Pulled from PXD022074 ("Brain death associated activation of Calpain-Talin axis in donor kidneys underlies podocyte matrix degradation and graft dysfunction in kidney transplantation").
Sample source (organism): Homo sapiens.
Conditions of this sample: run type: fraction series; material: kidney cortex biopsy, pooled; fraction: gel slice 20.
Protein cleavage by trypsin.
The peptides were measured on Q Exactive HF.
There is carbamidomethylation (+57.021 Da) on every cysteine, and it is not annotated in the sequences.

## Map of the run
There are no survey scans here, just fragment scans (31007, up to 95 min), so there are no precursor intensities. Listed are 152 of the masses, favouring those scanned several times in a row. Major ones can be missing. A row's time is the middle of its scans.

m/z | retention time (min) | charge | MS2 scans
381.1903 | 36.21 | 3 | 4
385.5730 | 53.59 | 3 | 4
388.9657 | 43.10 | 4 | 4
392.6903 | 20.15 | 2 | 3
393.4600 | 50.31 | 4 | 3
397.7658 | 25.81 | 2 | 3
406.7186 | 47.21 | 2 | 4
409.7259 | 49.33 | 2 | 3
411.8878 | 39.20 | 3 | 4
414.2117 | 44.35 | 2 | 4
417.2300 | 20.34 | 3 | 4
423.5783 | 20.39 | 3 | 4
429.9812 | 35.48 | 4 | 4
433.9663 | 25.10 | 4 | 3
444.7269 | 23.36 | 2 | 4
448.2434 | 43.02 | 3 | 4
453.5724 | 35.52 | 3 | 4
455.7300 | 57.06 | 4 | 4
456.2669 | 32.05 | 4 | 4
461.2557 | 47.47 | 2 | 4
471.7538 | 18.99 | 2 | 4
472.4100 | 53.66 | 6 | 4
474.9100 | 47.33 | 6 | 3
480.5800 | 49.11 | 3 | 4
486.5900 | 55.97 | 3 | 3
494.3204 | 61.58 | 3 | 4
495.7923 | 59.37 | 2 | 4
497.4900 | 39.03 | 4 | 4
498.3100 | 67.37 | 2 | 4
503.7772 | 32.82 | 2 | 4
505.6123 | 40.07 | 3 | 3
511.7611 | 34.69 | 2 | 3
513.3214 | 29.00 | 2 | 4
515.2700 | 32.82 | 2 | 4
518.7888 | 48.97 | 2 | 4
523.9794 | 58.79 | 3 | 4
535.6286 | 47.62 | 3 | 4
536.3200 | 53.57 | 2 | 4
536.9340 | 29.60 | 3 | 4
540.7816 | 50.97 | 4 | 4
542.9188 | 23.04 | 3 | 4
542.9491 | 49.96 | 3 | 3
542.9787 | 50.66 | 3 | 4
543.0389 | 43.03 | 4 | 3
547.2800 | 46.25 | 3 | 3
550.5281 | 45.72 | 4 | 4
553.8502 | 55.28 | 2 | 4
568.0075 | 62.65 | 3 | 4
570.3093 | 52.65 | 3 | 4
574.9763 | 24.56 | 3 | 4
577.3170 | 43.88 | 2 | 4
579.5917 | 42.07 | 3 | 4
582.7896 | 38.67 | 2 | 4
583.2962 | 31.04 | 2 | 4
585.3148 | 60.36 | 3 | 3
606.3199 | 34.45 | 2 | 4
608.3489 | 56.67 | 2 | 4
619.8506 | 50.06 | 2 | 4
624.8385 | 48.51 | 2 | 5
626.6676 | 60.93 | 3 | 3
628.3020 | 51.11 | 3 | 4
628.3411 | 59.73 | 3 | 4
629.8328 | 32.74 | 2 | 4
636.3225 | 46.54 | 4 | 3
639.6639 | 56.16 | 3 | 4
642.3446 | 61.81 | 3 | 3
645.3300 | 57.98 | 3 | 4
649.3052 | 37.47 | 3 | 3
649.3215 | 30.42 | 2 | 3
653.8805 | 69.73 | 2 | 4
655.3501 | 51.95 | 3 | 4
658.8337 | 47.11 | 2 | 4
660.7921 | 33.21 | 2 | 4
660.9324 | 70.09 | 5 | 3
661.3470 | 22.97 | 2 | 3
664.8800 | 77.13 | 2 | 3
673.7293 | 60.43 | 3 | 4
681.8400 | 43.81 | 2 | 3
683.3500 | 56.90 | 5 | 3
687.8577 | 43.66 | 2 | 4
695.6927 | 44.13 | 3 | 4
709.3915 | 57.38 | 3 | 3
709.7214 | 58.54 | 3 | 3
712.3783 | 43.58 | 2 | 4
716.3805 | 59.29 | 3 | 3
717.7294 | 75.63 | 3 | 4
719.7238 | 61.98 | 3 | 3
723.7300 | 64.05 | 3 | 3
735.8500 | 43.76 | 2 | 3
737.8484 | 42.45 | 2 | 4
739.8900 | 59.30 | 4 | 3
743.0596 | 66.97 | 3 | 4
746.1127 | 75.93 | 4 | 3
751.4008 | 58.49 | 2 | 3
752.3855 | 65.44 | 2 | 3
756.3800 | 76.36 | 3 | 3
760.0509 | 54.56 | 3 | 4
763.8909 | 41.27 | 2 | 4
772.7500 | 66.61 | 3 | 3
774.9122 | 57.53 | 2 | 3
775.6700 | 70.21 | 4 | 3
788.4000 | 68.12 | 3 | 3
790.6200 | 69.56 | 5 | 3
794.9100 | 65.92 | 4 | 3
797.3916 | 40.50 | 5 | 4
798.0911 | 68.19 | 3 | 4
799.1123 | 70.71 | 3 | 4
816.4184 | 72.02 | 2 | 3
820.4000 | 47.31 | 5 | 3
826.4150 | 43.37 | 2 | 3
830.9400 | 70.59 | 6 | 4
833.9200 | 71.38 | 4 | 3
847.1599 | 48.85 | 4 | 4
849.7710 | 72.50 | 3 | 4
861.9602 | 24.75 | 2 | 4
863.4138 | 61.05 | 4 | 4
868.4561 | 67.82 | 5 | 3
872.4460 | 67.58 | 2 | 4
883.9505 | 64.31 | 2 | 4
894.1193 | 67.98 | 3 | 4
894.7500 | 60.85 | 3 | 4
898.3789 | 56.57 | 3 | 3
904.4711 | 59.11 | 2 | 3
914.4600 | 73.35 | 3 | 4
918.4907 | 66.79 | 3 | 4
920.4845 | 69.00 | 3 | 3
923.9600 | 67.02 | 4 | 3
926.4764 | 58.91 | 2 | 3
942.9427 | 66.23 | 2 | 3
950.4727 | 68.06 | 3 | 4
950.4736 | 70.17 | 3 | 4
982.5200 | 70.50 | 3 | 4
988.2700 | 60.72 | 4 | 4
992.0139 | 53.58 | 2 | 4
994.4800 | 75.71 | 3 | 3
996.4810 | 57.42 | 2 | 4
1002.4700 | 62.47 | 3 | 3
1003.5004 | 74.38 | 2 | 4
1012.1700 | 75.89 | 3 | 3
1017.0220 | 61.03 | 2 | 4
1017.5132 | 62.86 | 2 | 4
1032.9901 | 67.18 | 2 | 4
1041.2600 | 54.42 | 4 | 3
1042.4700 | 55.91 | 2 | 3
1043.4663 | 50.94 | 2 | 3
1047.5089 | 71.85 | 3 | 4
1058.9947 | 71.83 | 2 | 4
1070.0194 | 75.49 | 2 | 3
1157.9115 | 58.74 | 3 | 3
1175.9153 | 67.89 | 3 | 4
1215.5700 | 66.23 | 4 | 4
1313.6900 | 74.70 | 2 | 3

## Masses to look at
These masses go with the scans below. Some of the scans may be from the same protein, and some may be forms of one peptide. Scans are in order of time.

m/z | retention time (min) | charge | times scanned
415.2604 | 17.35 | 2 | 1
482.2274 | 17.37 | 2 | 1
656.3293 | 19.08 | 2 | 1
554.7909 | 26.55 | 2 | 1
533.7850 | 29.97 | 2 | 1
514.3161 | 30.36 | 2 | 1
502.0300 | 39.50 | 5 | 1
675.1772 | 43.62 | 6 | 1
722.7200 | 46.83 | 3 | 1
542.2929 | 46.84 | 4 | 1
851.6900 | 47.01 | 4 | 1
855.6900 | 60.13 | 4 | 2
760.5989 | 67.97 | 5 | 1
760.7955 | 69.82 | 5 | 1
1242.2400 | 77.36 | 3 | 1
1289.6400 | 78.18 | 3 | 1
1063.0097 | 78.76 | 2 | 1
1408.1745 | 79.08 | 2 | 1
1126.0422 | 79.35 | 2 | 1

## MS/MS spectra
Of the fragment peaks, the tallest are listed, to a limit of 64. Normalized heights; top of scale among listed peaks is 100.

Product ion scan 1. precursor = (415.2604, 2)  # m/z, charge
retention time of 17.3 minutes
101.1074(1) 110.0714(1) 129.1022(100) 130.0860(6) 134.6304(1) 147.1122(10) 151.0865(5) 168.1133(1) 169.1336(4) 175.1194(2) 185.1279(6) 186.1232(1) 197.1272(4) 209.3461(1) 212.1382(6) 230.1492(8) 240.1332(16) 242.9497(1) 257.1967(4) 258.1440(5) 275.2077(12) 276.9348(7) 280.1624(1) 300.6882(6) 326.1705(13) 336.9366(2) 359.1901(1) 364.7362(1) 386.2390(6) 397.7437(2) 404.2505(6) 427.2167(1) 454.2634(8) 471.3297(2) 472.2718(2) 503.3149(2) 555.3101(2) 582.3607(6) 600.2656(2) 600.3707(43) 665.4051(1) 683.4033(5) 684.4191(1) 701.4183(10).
Annotated peaks:
147.1122: y1 +K
275.2077: y2 +K
404.2505: y3 +E
503.3149: y4 +V
600.3707: y5 +P
300.6882: y5^2+
701.4183: y6 +T
230.1492: b2 +KT
555.3101: b5 +PVE
683.4033: b6 +K
129.1022: y1-H2O
130.0860: y1-NH3
257.1967: y2-H2O
386.2390: y3-H2O
582.3607: y5-H2O
212.1382: b2-H2O
665.4051: b6-H2O
101.1074: a1
326.1705: internal PVE
427.2167: internal TPVE
454.2634: internal PVEK
Suggested sequence: KTPVEKK (0.99)
Source protein: Ras-related protein Rap-1A (RAP1A, P62834)

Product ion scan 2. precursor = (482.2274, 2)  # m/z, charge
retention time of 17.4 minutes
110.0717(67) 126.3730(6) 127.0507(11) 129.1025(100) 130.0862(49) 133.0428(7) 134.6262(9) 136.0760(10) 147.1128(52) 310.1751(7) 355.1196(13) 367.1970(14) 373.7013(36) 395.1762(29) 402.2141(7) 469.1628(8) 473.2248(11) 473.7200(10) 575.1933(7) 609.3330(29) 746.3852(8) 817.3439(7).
Annotated peaks:
147.1128: y1 +K
310.1751: y2 +Y
367.1970: y3 +G
609.3330: y5 +NK
746.3852: y6 +H
373.7013: y6^2+
402.2141: y7^2+ +G
355.1196: b3 +CGH
469.1628: b4 +N
817.3439: b7 +KGY
129.1025: y1-H2O
130.0862: y1-NH3
133.0428: a1
473.2248: precursor-H2O^2+
473.7200: precursor-NH3^2+
110.0717: imm(H)
136.0760: imm(Y)
Suggested sequence: CGHNKGYK (0.99)
Source protein: Pyroglutamyl-peptidase 1 (PGPEP1, Q9NXJ5)

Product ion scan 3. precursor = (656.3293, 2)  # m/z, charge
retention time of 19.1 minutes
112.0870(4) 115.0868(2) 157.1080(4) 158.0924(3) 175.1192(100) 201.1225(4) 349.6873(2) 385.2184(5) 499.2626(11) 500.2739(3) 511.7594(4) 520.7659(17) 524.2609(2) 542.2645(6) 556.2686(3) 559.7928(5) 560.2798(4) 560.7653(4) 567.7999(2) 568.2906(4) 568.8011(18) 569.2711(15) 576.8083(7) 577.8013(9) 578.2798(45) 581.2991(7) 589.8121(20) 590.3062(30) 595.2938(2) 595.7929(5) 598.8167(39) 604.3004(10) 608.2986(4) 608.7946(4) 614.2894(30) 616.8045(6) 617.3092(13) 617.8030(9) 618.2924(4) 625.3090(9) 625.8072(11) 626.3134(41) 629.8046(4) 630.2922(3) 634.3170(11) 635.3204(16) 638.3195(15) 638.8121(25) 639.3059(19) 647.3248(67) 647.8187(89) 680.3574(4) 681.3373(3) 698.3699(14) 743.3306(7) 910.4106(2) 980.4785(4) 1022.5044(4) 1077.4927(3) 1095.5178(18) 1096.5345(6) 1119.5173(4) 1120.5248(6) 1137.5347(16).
Annotated peaks:
175.1192: y1 +R
698.3699: y5
349.6873: y5^2+
542.2645: y8^2+ +RND
598.8167: y9^2+ +L
385.2184: b3 +DLR
499.2626: b4 +N
614.2894: b5 +D
743.3306: b6 +E
1137.5347: b9 +HTR
569.2711: b9^2+
157.1080: y1-H2O
158.0924: y1-NH3
680.3574: y5-H2O
681.3373: y5-NH3
910.4106: y7-NH3
589.8121: y9-H2O^2+
590.3062: y9-NH3^2+
1119.5173: b9-H2O
1120.5248: b9-NH3
560.7653: b9-NH3^2+
201.1225: a2
647.3248: precursor-H2O^2+
647.8187: precursor-NH3^2+
112.0870: imm(R-NH3)
Suggested sequence: DLRNDEHTRR (0.99)
Source protein: Transforming protein RhoA (RHOA, P61586)

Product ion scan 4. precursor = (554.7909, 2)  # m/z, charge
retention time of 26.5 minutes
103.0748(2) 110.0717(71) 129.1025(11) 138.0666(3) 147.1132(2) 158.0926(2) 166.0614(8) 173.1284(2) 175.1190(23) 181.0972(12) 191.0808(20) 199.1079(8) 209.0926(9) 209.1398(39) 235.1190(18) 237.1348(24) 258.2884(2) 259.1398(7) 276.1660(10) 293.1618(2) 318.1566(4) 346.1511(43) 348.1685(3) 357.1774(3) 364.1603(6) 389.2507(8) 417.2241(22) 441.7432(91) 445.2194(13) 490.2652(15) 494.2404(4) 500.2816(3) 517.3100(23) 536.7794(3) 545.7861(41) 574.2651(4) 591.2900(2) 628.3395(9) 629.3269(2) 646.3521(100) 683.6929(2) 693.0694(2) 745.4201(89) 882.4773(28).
Annotated peaks:
175.1190: y1 +R
276.1660: y2 +T
389.2507: y3 +I
517.3100: y4 +Q
646.3521: y5 +E
745.4201: y6 +V
882.4773: y7 +H
441.7432: y7^2+
490.2652: y8^2+ +P
364.1603: b3 +EPH
158.0926: y1-NH3
259.1398: y2-NH3
500.2816: y4-NH3
628.3395: y5-H2O
629.3269: y5-NH3
209.0926: b2-H2O
346.1511: b3-H2O
445.2194: b4-H2O
574.2651: b5-H2O
199.1079: a2
545.7861: precursor-H2O^2+
209.1398: internal HV-CO
235.1190: internal PH
237.1348: internal HV
357.1774: internal VEQ
591.2900: internal PHVEQ
110.0717: imm(H)
Suggested sequence: EPHVEQITR (0.99)
Source protein: Peroxynitrite isomerase THAP4 (THAP4, Q8WY91)

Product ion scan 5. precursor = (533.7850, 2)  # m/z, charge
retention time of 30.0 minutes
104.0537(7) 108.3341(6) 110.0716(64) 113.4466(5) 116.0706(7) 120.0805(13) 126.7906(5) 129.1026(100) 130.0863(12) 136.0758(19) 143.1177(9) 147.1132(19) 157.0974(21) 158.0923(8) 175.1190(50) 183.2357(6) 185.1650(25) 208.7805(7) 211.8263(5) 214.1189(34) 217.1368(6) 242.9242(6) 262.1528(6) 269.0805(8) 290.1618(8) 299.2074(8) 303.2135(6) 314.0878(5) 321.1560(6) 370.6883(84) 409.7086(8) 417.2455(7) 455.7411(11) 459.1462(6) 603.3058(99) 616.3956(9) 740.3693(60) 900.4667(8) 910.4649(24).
Annotated peaks:
175.1190: y1 +R
417.2455: y3 +LE
603.3058: y5 +GE
740.3693: y6 +H
370.6883: y6^2+
455.7411: y8^2+ +GL
157.0974: b2 +GV
214.1189: b3 +G
158.0923: y1-NH3
129.1026: a2
110.0716: imm(H)
Suggested sequence: GVGLHGELER (0.99)
Source protein: Ufm1-specific protease 1 (UFSP1, Q6NVU6)

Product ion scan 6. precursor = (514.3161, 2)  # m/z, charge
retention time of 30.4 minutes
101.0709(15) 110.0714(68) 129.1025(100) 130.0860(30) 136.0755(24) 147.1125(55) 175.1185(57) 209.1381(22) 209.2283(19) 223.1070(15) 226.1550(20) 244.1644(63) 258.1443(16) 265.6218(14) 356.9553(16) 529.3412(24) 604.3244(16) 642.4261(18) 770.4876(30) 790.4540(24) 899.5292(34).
Annotated peaks:
175.1185: y1 +R
529.3412: y5
642.4261: y6 +I
770.4876: y7 +Q
899.5292: y8 +E
258.1443: b2 +KE
101.0709: imm(Q)
Suggested sequence: KEQILAVAR (0.99)
Source protein: AP-5 complex subunit sigma-1 (AP5S1, Q9NUS5)

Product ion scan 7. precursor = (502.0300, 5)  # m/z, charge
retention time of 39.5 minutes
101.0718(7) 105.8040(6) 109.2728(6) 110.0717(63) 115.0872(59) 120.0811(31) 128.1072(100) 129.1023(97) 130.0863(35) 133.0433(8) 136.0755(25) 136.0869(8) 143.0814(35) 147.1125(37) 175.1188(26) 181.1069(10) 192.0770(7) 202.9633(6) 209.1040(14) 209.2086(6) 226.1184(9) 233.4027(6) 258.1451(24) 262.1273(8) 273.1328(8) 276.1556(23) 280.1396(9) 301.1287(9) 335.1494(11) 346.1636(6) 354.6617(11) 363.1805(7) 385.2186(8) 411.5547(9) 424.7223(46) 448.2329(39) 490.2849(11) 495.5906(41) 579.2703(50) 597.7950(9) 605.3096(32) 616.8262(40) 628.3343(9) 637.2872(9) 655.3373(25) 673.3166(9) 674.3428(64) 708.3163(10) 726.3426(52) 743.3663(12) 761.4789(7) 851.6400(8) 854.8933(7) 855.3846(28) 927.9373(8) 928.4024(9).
Annotated peaks: no ion series assigned
Suggested sequence: not identified

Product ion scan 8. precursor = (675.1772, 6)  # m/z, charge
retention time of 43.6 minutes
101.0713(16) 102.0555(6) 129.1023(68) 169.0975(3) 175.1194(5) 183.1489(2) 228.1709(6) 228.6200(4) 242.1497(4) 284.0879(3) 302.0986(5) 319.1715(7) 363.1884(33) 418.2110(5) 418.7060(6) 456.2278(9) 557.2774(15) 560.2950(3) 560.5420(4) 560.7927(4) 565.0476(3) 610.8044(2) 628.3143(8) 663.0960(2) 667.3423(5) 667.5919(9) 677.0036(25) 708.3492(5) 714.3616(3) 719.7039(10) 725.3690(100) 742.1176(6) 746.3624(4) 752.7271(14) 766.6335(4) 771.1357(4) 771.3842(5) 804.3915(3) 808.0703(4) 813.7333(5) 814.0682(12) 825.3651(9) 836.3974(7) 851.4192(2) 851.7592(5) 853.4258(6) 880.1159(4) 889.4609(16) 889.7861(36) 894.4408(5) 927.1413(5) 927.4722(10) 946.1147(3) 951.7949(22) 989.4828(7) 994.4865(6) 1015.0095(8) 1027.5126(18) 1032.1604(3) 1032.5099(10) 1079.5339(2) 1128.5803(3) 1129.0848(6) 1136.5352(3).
Annotated peaks:
175.1194: y1 +R
319.1715: y3 +GS
456.2278: y4 +H
228.6200: y4^2+
557.2774: y5 +T
628.3143: y6 +A
725.3690: y7 +P
363.1884: y7^2+
853.4258: y8 +Q
1079.5339: y29^3+
228.1709: b2 +VK
1128.5803: b19^2+
752.7271: b19^3+
889.4609: b23^3+
927.1413: b24^3+ +I
1027.5126: b27^3+ +EGD
708.3492: y7-NH3
836.3974: y8-NH3
418.2110: y8-H2O^2+
418.7060: y8-NH3^2+
746.3624: y14-H2O^2+
169.0975: internal PA
242.1497: internal LQ
284.0879: internal EGD-H2O
302.0986: internal EGD
101.0713: imm(Q)
102.0555: imm(E)
927.4722: b24^3+ M+1
1129.0848: b19^2+ M+1
Suggested sequence: VKTDRPLPENPYHSRPRPDPSPEIEGDLQPATHGSR (0.90)
Source protein: NADH dehydrogenase [ubiquinone] 1 alpha subcomplex subunit 8 (NDUFA8, P51970)

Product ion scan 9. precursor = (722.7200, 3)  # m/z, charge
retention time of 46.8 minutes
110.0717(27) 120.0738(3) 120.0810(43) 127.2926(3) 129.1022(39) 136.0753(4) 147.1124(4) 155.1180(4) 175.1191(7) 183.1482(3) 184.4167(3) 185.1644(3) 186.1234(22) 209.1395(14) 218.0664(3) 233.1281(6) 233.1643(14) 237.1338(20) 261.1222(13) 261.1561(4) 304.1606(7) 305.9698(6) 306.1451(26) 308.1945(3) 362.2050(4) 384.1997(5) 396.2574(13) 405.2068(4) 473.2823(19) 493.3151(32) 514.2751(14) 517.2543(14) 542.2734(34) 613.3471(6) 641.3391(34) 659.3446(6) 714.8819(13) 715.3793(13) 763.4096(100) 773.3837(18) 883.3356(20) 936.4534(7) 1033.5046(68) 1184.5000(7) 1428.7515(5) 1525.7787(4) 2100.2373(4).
Annotated peaks:
175.1191: y1 +R
473.2823: y4 +QLG
659.3446: y6 +AD
773.3837: y7 +N
936.4534: y8 +Y
1033.5046: y9 +P
517.2543: y9^2+
1428.7515: y13
714.8819: y13^2+
763.4096: y14^2+ +P
306.1451: b3 +SAF
405.2068: b4 +V
542.2734: b5 +H
641.3391: b6 +V
514.2751: a5
613.3471: a6
186.1234: internal GK
209.1395: internal VH-CO
233.1281: internal PY-CO
237.1338: internal VH
261.1222: internal PY
308.1945: internal PPL
384.1997: internal FVH
396.2574: internal PLGK
493.3151: internal PPLGK
110.0717: imm(H)
120.0810: imm(F)
136.0753: imm(Y)
715.3793: y13^2+ M+1
Suggested sequence: SAFVHVPPLGKPYNADQLGR (0.99)
Source protein: Pyroglutamyl-peptidase 1 (PGPEP1, Q9NXJ5)

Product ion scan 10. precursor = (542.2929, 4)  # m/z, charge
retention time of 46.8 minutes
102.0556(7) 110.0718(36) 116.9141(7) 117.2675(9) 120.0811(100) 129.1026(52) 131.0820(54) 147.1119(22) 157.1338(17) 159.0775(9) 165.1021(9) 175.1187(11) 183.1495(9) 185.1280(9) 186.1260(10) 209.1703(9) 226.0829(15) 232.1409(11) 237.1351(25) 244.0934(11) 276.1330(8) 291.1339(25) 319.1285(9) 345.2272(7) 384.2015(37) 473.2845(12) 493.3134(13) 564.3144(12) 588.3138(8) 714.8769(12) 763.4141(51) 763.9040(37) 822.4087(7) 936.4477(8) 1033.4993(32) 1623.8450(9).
The same neutral mass as scan 9, at another charge and at about the same time. Shared peaks include scan 9's y1, y4, y8, y9, y13^2+ and y14^2+.
Annotated peaks:
175.1187: y1 +R
232.1409: y2 +G
345.2272: y3 +L
473.2845: y4 +Q
588.3138: y5 +D
936.4477: y8 +YNA
1033.4993: y9 +P
714.8769: y13^2+
763.4141: y14^2+ +P
159.0775: b2 +SA
131.0820: a2
186.1260: internal GK
237.1351: internal VH
244.0934: internal DQ
384.2015: internal FVH
493.3134: internal PPLGK
110.0718: imm(H)
120.0811: imm(F)
Suggested sequence: SAFVHVPPLGKPYNADQLGR (0.99)
Source protein: Pyroglutamyl-peptidase 1 (PGPEP1, Q9NXJ5)

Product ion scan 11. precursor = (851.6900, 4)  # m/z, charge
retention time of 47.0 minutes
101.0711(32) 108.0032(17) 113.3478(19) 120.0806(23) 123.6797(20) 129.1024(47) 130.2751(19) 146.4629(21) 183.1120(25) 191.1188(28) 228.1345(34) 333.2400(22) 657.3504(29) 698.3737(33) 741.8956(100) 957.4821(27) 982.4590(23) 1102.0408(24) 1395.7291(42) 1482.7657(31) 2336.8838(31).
Annotated peaks:
1482.7657: y12
741.8956: y12^2+
957.4821: y16^2+
1102.0408: y19^2+ +SMA
228.1345: b2 +LN
129.1024: y1-H2O
982.4590: b9-NH3
101.0711: imm(Q)
Suggested sequence: LNSEGKLEQTVSMATTTQPMTQHLHVTYKK picked at isotope +2 (0.60); alternatively something unlisted (0.40)
Source protein: Peroxynitrite isomerase THAP4 (THAP4, Q8WY91), if the peptide is right

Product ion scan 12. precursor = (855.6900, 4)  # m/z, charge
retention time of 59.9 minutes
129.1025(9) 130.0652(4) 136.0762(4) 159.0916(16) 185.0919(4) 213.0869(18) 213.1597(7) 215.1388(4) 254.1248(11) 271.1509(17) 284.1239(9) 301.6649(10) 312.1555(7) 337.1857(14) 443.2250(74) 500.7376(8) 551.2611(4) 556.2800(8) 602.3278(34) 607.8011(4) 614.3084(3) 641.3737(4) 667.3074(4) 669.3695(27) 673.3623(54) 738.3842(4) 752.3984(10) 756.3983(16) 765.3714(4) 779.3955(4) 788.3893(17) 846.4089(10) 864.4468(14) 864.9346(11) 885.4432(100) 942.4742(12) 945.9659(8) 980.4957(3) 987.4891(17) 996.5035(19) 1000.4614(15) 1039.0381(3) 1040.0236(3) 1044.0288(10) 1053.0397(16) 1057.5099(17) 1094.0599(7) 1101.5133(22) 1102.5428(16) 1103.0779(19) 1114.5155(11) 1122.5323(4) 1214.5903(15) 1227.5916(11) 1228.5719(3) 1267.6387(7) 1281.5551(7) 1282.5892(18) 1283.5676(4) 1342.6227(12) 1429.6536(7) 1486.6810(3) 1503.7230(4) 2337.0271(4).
Annotated peaks: no ion series assigned
Suggested sequence: unassigned

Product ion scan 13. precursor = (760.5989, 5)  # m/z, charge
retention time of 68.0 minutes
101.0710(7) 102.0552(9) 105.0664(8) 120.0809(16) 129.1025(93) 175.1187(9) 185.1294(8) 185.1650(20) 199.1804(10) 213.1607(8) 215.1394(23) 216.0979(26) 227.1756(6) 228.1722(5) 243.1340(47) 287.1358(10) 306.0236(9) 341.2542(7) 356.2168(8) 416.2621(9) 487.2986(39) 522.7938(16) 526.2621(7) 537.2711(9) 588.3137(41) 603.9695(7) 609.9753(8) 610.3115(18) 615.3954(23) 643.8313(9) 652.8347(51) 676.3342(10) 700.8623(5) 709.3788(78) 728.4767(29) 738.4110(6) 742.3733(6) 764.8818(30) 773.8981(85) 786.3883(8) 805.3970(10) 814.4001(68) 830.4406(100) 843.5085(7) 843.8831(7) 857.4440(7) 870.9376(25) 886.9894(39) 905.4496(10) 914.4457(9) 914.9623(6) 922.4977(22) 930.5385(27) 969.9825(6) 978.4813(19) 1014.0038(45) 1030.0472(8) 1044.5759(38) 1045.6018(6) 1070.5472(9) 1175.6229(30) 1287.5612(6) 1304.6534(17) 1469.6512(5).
Annotated peaks:
175.1187: y1 +R
416.2621: y3 +QL
487.2986: y4 +A
615.3954: y5 +K
728.4767: y6 +L
843.5085: y7 +D
930.5385: y8 +S
1044.5759: y9 +N
522.7938: y9^2+
1175.6229: y10 +M
588.3137: y10^2+
1304.6534: y11 +E
652.8347: y11^2+
709.3788: y12^2+ +L
773.8981: y13^2+ +E
830.4406: y14^2+ +L
886.9894: y15^2+ +L
922.4977: y16^2+ +A
1030.0472: y18^2+ +SQ
213.1607: b2 +IV
341.2542: b3 +K
738.4110: b7
742.3733: b13^2+
814.4001: b15^2+ +SG
870.9376: b16^2+ +I
914.4457: b17^2+ +S
609.9753: b17^3+
978.4813: b18^2+ +Q
1014.0038: b19^2+ +A
676.3342: b19^3+
1070.5472: b20^2+ +L
643.8313: y11-H2O^2+
700.8623: y12-NH3^2+
764.8818: y13-H2O^2+
805.3970: b15-H2O^2+
905.4496: b17-H2O^2+
969.9825: b18-NH3^2+
185.1650: a2
185.1294: internal AL
199.1804: internal LL-CO
215.1394: internal LE-CO
216.0979: internal SQ
227.1756: internal LL
228.1722: internal VK
243.1340: internal LE
287.1358: internal SQA
356.2168: internal LLE
526.2621: internal PNGEK
101.0710: imm(Q)
102.0552: imm(E)
120.0809: imm(F)
Suggested sequence: IVKPNGEKPDEFESGISQALLELEMNSDLKAQLR (0.99)
Source protein: Small ribosomal subunit protein eS7 (RPS7, P62081)

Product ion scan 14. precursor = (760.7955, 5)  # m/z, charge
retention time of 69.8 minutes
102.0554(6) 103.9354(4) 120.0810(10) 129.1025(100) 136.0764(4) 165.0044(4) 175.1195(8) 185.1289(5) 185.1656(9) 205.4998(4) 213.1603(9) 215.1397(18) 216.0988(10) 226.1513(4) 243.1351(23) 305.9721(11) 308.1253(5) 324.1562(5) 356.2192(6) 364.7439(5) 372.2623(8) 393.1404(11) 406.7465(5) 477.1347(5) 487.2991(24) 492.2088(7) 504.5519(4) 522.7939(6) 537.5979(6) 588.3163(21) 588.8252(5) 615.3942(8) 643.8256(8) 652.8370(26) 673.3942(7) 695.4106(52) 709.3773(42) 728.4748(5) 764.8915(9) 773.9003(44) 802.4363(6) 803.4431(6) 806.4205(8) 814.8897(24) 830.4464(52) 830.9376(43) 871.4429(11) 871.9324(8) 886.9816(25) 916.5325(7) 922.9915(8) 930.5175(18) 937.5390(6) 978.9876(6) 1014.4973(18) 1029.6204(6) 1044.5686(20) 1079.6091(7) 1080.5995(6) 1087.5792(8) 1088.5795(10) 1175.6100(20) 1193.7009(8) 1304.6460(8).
Relative to scan 13, the neutral mass is about 0.98 Da heavier. Shared peaks include that scan's y10, y10^2+, y11, y11^2+, y12^2+, y13^2+, y14^2+ and y15^2+. Moved by the same mass, divided by the ion's charge: scan 13's b15^2+ to 814.8897, b16^2+ to 871.4429, b18^2+ to 978.9876, b19^2+ to 1014.4973.
Annotated peaks:
175.1195: y1 +R
487.2991: y4 +AQL
615.3942: y5 +K
728.4748: y6 +L
364.7439: y6^2+
1044.5686: y9 +NSD
522.7939: y9^2+
1175.6100: y10 +M
588.3163: y10^2+
1304.6460: y11 +E
652.8370: y11^2+
709.3773: y12^2+ +L
773.9003: y13^2+ +E
830.4464: y14^2+ +L
886.9816: y15^2+ +L
213.1603: b2 +IV
814.8897: b15^2+
871.4429: b16^2+ +I
978.9876: b18^2+ +SQ
1014.4973: b19^2+ +A
643.8256: y11-H2O^2+
764.8915: y13-H2O^2+
185.1656: a2
185.1289: internal AL
215.1397: internal LE-CO
216.0988: internal SQ
243.1351: internal LE
356.2192: internal LLE
102.0554: imm(E)
120.0810: imm(F)
Suggested sequence: IVKPN[Deamidated]GEKPDEFESGISQALLELEMNSDLKAQLR (0.75); alternatively something unlisted (0.25)
Source protein: Small ribosomal subunit protein eS7 (RPS7, P62081), if the peptide is right

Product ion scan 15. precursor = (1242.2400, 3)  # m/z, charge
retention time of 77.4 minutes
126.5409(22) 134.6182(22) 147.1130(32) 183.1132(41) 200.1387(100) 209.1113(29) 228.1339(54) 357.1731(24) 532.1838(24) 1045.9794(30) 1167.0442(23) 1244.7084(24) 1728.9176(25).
Annotated peaks:
147.1130: y1 +K
1045.9794: y18^2+
1167.0442: y20^2+ +EI
228.1339: b2 +QV
357.1731: b3 +E
200.1387: a2
Suggested sequence: QVEVDCQQCMLEILDTAGTEQFTAMRDLYMK picked at isotope +1 (0.55); alternatively something unlisted (0.45)
Source protein: Ras-related protein Rap-1A (RAP1A, P62834), if the peptide is right

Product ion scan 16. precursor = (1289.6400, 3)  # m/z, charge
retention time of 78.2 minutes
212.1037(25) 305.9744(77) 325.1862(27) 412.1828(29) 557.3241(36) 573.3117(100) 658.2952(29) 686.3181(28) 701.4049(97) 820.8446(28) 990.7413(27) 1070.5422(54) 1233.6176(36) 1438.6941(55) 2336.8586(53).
Annotated peaks:
573.3117: y5
701.4049: y6 +K
1070.5422: y21^2+
557.3241: b5
325.1862: b3-H2O
412.1828: internal PEGQ
Suggested sequence: TLQTLCSWPEGQPAGVPGLAAVQAALEDMGDKPPGFR picked at isotope +2 (0.40); alternatively TLQTLCSWPEGQ[Deamidated]PAGVPGLAAVQAALEDMGDKPPGFR picked at isotope +1 (0.20); alternatively something unlisted (0.40)
The 1 Da shift has two readings: isotope or deamidation.
Source protein: Ufm1-specific protease 1 (UFSP1, Q6NVU6), if the peptide is right

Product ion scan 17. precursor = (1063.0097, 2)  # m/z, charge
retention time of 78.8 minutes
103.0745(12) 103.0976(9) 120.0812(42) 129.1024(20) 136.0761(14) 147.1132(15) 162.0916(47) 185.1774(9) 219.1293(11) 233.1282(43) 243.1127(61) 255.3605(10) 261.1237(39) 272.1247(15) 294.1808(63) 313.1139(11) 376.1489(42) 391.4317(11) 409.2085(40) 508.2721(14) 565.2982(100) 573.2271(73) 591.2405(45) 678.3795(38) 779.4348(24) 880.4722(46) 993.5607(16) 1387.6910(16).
Annotated peaks:
147.1132: y1 +K
294.1808: y2 +F
409.2085: y3 +D
508.2721: y4 +V
565.2982: y5 +G
678.3795: y6 +I
779.4348: y7 +T
880.4722: y8 +T
993.5607: y9 +I
1387.6910: y13
261.1237: b2 +[Acetyl]-FA
376.1489: b3 +D
591.2405: b5 +NT
129.1024: y1-H2O
243.1127: b2-H2O
573.2271: b5-H2O
162.0916: a1
233.1282: a2
272.1247: internal GVD
120.0812: imm(F)
136.0761: imm(Y)
Suggested sequence: [Acetyl]-FADNTFSGSYITTIGVDFK (0.90)
Source protein: Ras-related protein Rab-35 (RAB35, Q15286)

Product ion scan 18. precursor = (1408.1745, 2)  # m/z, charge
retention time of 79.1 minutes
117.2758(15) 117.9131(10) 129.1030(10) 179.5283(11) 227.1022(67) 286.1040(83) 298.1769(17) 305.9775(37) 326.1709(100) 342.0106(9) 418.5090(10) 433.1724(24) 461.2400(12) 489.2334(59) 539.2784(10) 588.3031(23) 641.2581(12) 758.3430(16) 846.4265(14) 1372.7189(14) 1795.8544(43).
Annotated peaks: no ion series assigned
Suggested sequence: no peptide assigned

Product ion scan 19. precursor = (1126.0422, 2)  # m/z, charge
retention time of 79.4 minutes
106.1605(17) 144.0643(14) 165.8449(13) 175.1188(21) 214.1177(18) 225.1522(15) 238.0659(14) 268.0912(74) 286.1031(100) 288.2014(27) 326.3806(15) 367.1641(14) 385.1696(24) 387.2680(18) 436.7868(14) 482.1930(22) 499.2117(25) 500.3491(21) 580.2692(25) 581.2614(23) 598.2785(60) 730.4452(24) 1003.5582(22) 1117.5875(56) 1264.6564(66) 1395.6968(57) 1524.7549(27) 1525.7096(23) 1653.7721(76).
Annotated peaks:
175.1188: y1 +R
288.2014: y2 +L
387.2680: y3 +V
500.3491: y4 +L
730.4452: y6 +TE
1003.5582: y8 +CI
1117.5875: y9 +N
1264.6564: y10 +F
1395.6968: y11 +M
1524.7549: y12 +E
1653.7721: y13 +E
286.1031: b2 +[Acetyl]-EN
385.1696: b3 +V
499.2117: b4 +N
598.2785: b5 +V
268.0912: b2-H2O
367.1641: b3-H2O
482.1930: b4-NH3
580.2692: b5-H2O
581.2614: b5-NH3
144.0643: a1
214.1177: internal NV
Suggested sequence: [Acetyl]-ENVNVEEMFNCITELVLR (0.65); alternatively something unlisted (0.35)
Source protein: Ras-related protein Rab-35 (RAB35, Q15286), if the peptide is right

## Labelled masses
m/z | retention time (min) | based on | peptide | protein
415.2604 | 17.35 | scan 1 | KTPVEKK | RAP1A
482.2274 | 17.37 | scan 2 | CGHNKGYK | PGPEP1
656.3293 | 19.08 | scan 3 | DLRNDEHTRR | RHOA
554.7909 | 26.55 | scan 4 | EPHVEQITR | THAP4
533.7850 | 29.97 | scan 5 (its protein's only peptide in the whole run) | GVGLHGELER | UFSP1 (rests on one peptide)
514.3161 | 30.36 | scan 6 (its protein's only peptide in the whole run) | KEQILAVAR | AP5S1 (rests on one peptide)
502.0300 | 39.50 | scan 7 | unlabelled | -
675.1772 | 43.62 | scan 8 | VKTDRPLPENPYHSRPRPDPSPEIEGDLQPATHGSR | NDUFA8
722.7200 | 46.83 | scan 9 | SAFVHVPPLGKPYNADQLGR | PGPEP1
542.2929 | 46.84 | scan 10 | SAFVHVPPLGKPYNADQLGR | PGPEP1
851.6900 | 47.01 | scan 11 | LNSEGKLEQTVSMATTTQPMTQHLHVTYKK picked at isotope +2 (uncertain) | THAP4, if the peptide is right
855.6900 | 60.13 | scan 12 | unlabelled | -
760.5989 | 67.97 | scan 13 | IVKPNGEKPDEFESGISQALLELEMNSDLKAQLR | RPS7
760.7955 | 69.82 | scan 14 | IVKPN[Deamidated]GEKPDEFESGISQALLELEMNSDLKAQLR (uncertain) | RPS7, if the peptide is right
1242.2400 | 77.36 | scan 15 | QVEVDCQQCMLEILDTAGTEQFTAMRDLYMK picked at isotope +1 (uncertain) | RAP1A, if the peptide is right
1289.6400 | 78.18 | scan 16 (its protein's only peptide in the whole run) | TLQTLCSWPEGQPAGVPGLAAVQAALEDMGDKPPGFR picked at isotope +2 (only a guess) | UFSP1, if the peptide is right (rests on one peptide)
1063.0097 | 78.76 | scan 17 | [Acetyl]-FADNTFSGSYITTIGVDFK | RAB35
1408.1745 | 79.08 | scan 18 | unlabelled | -
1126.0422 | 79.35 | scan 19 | [Acetyl]-ENVNVEEMFNCITELVLR (uncertain) | RAB35, if the peptide is right

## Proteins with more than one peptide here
- Scans 2, 9 and 10: 2 peptides of Pyroglutamyl-peptidase 1 (PGPEP1, Q9NXJ5). These scans cover residues 87-94 and 164-183 of its 209 residues.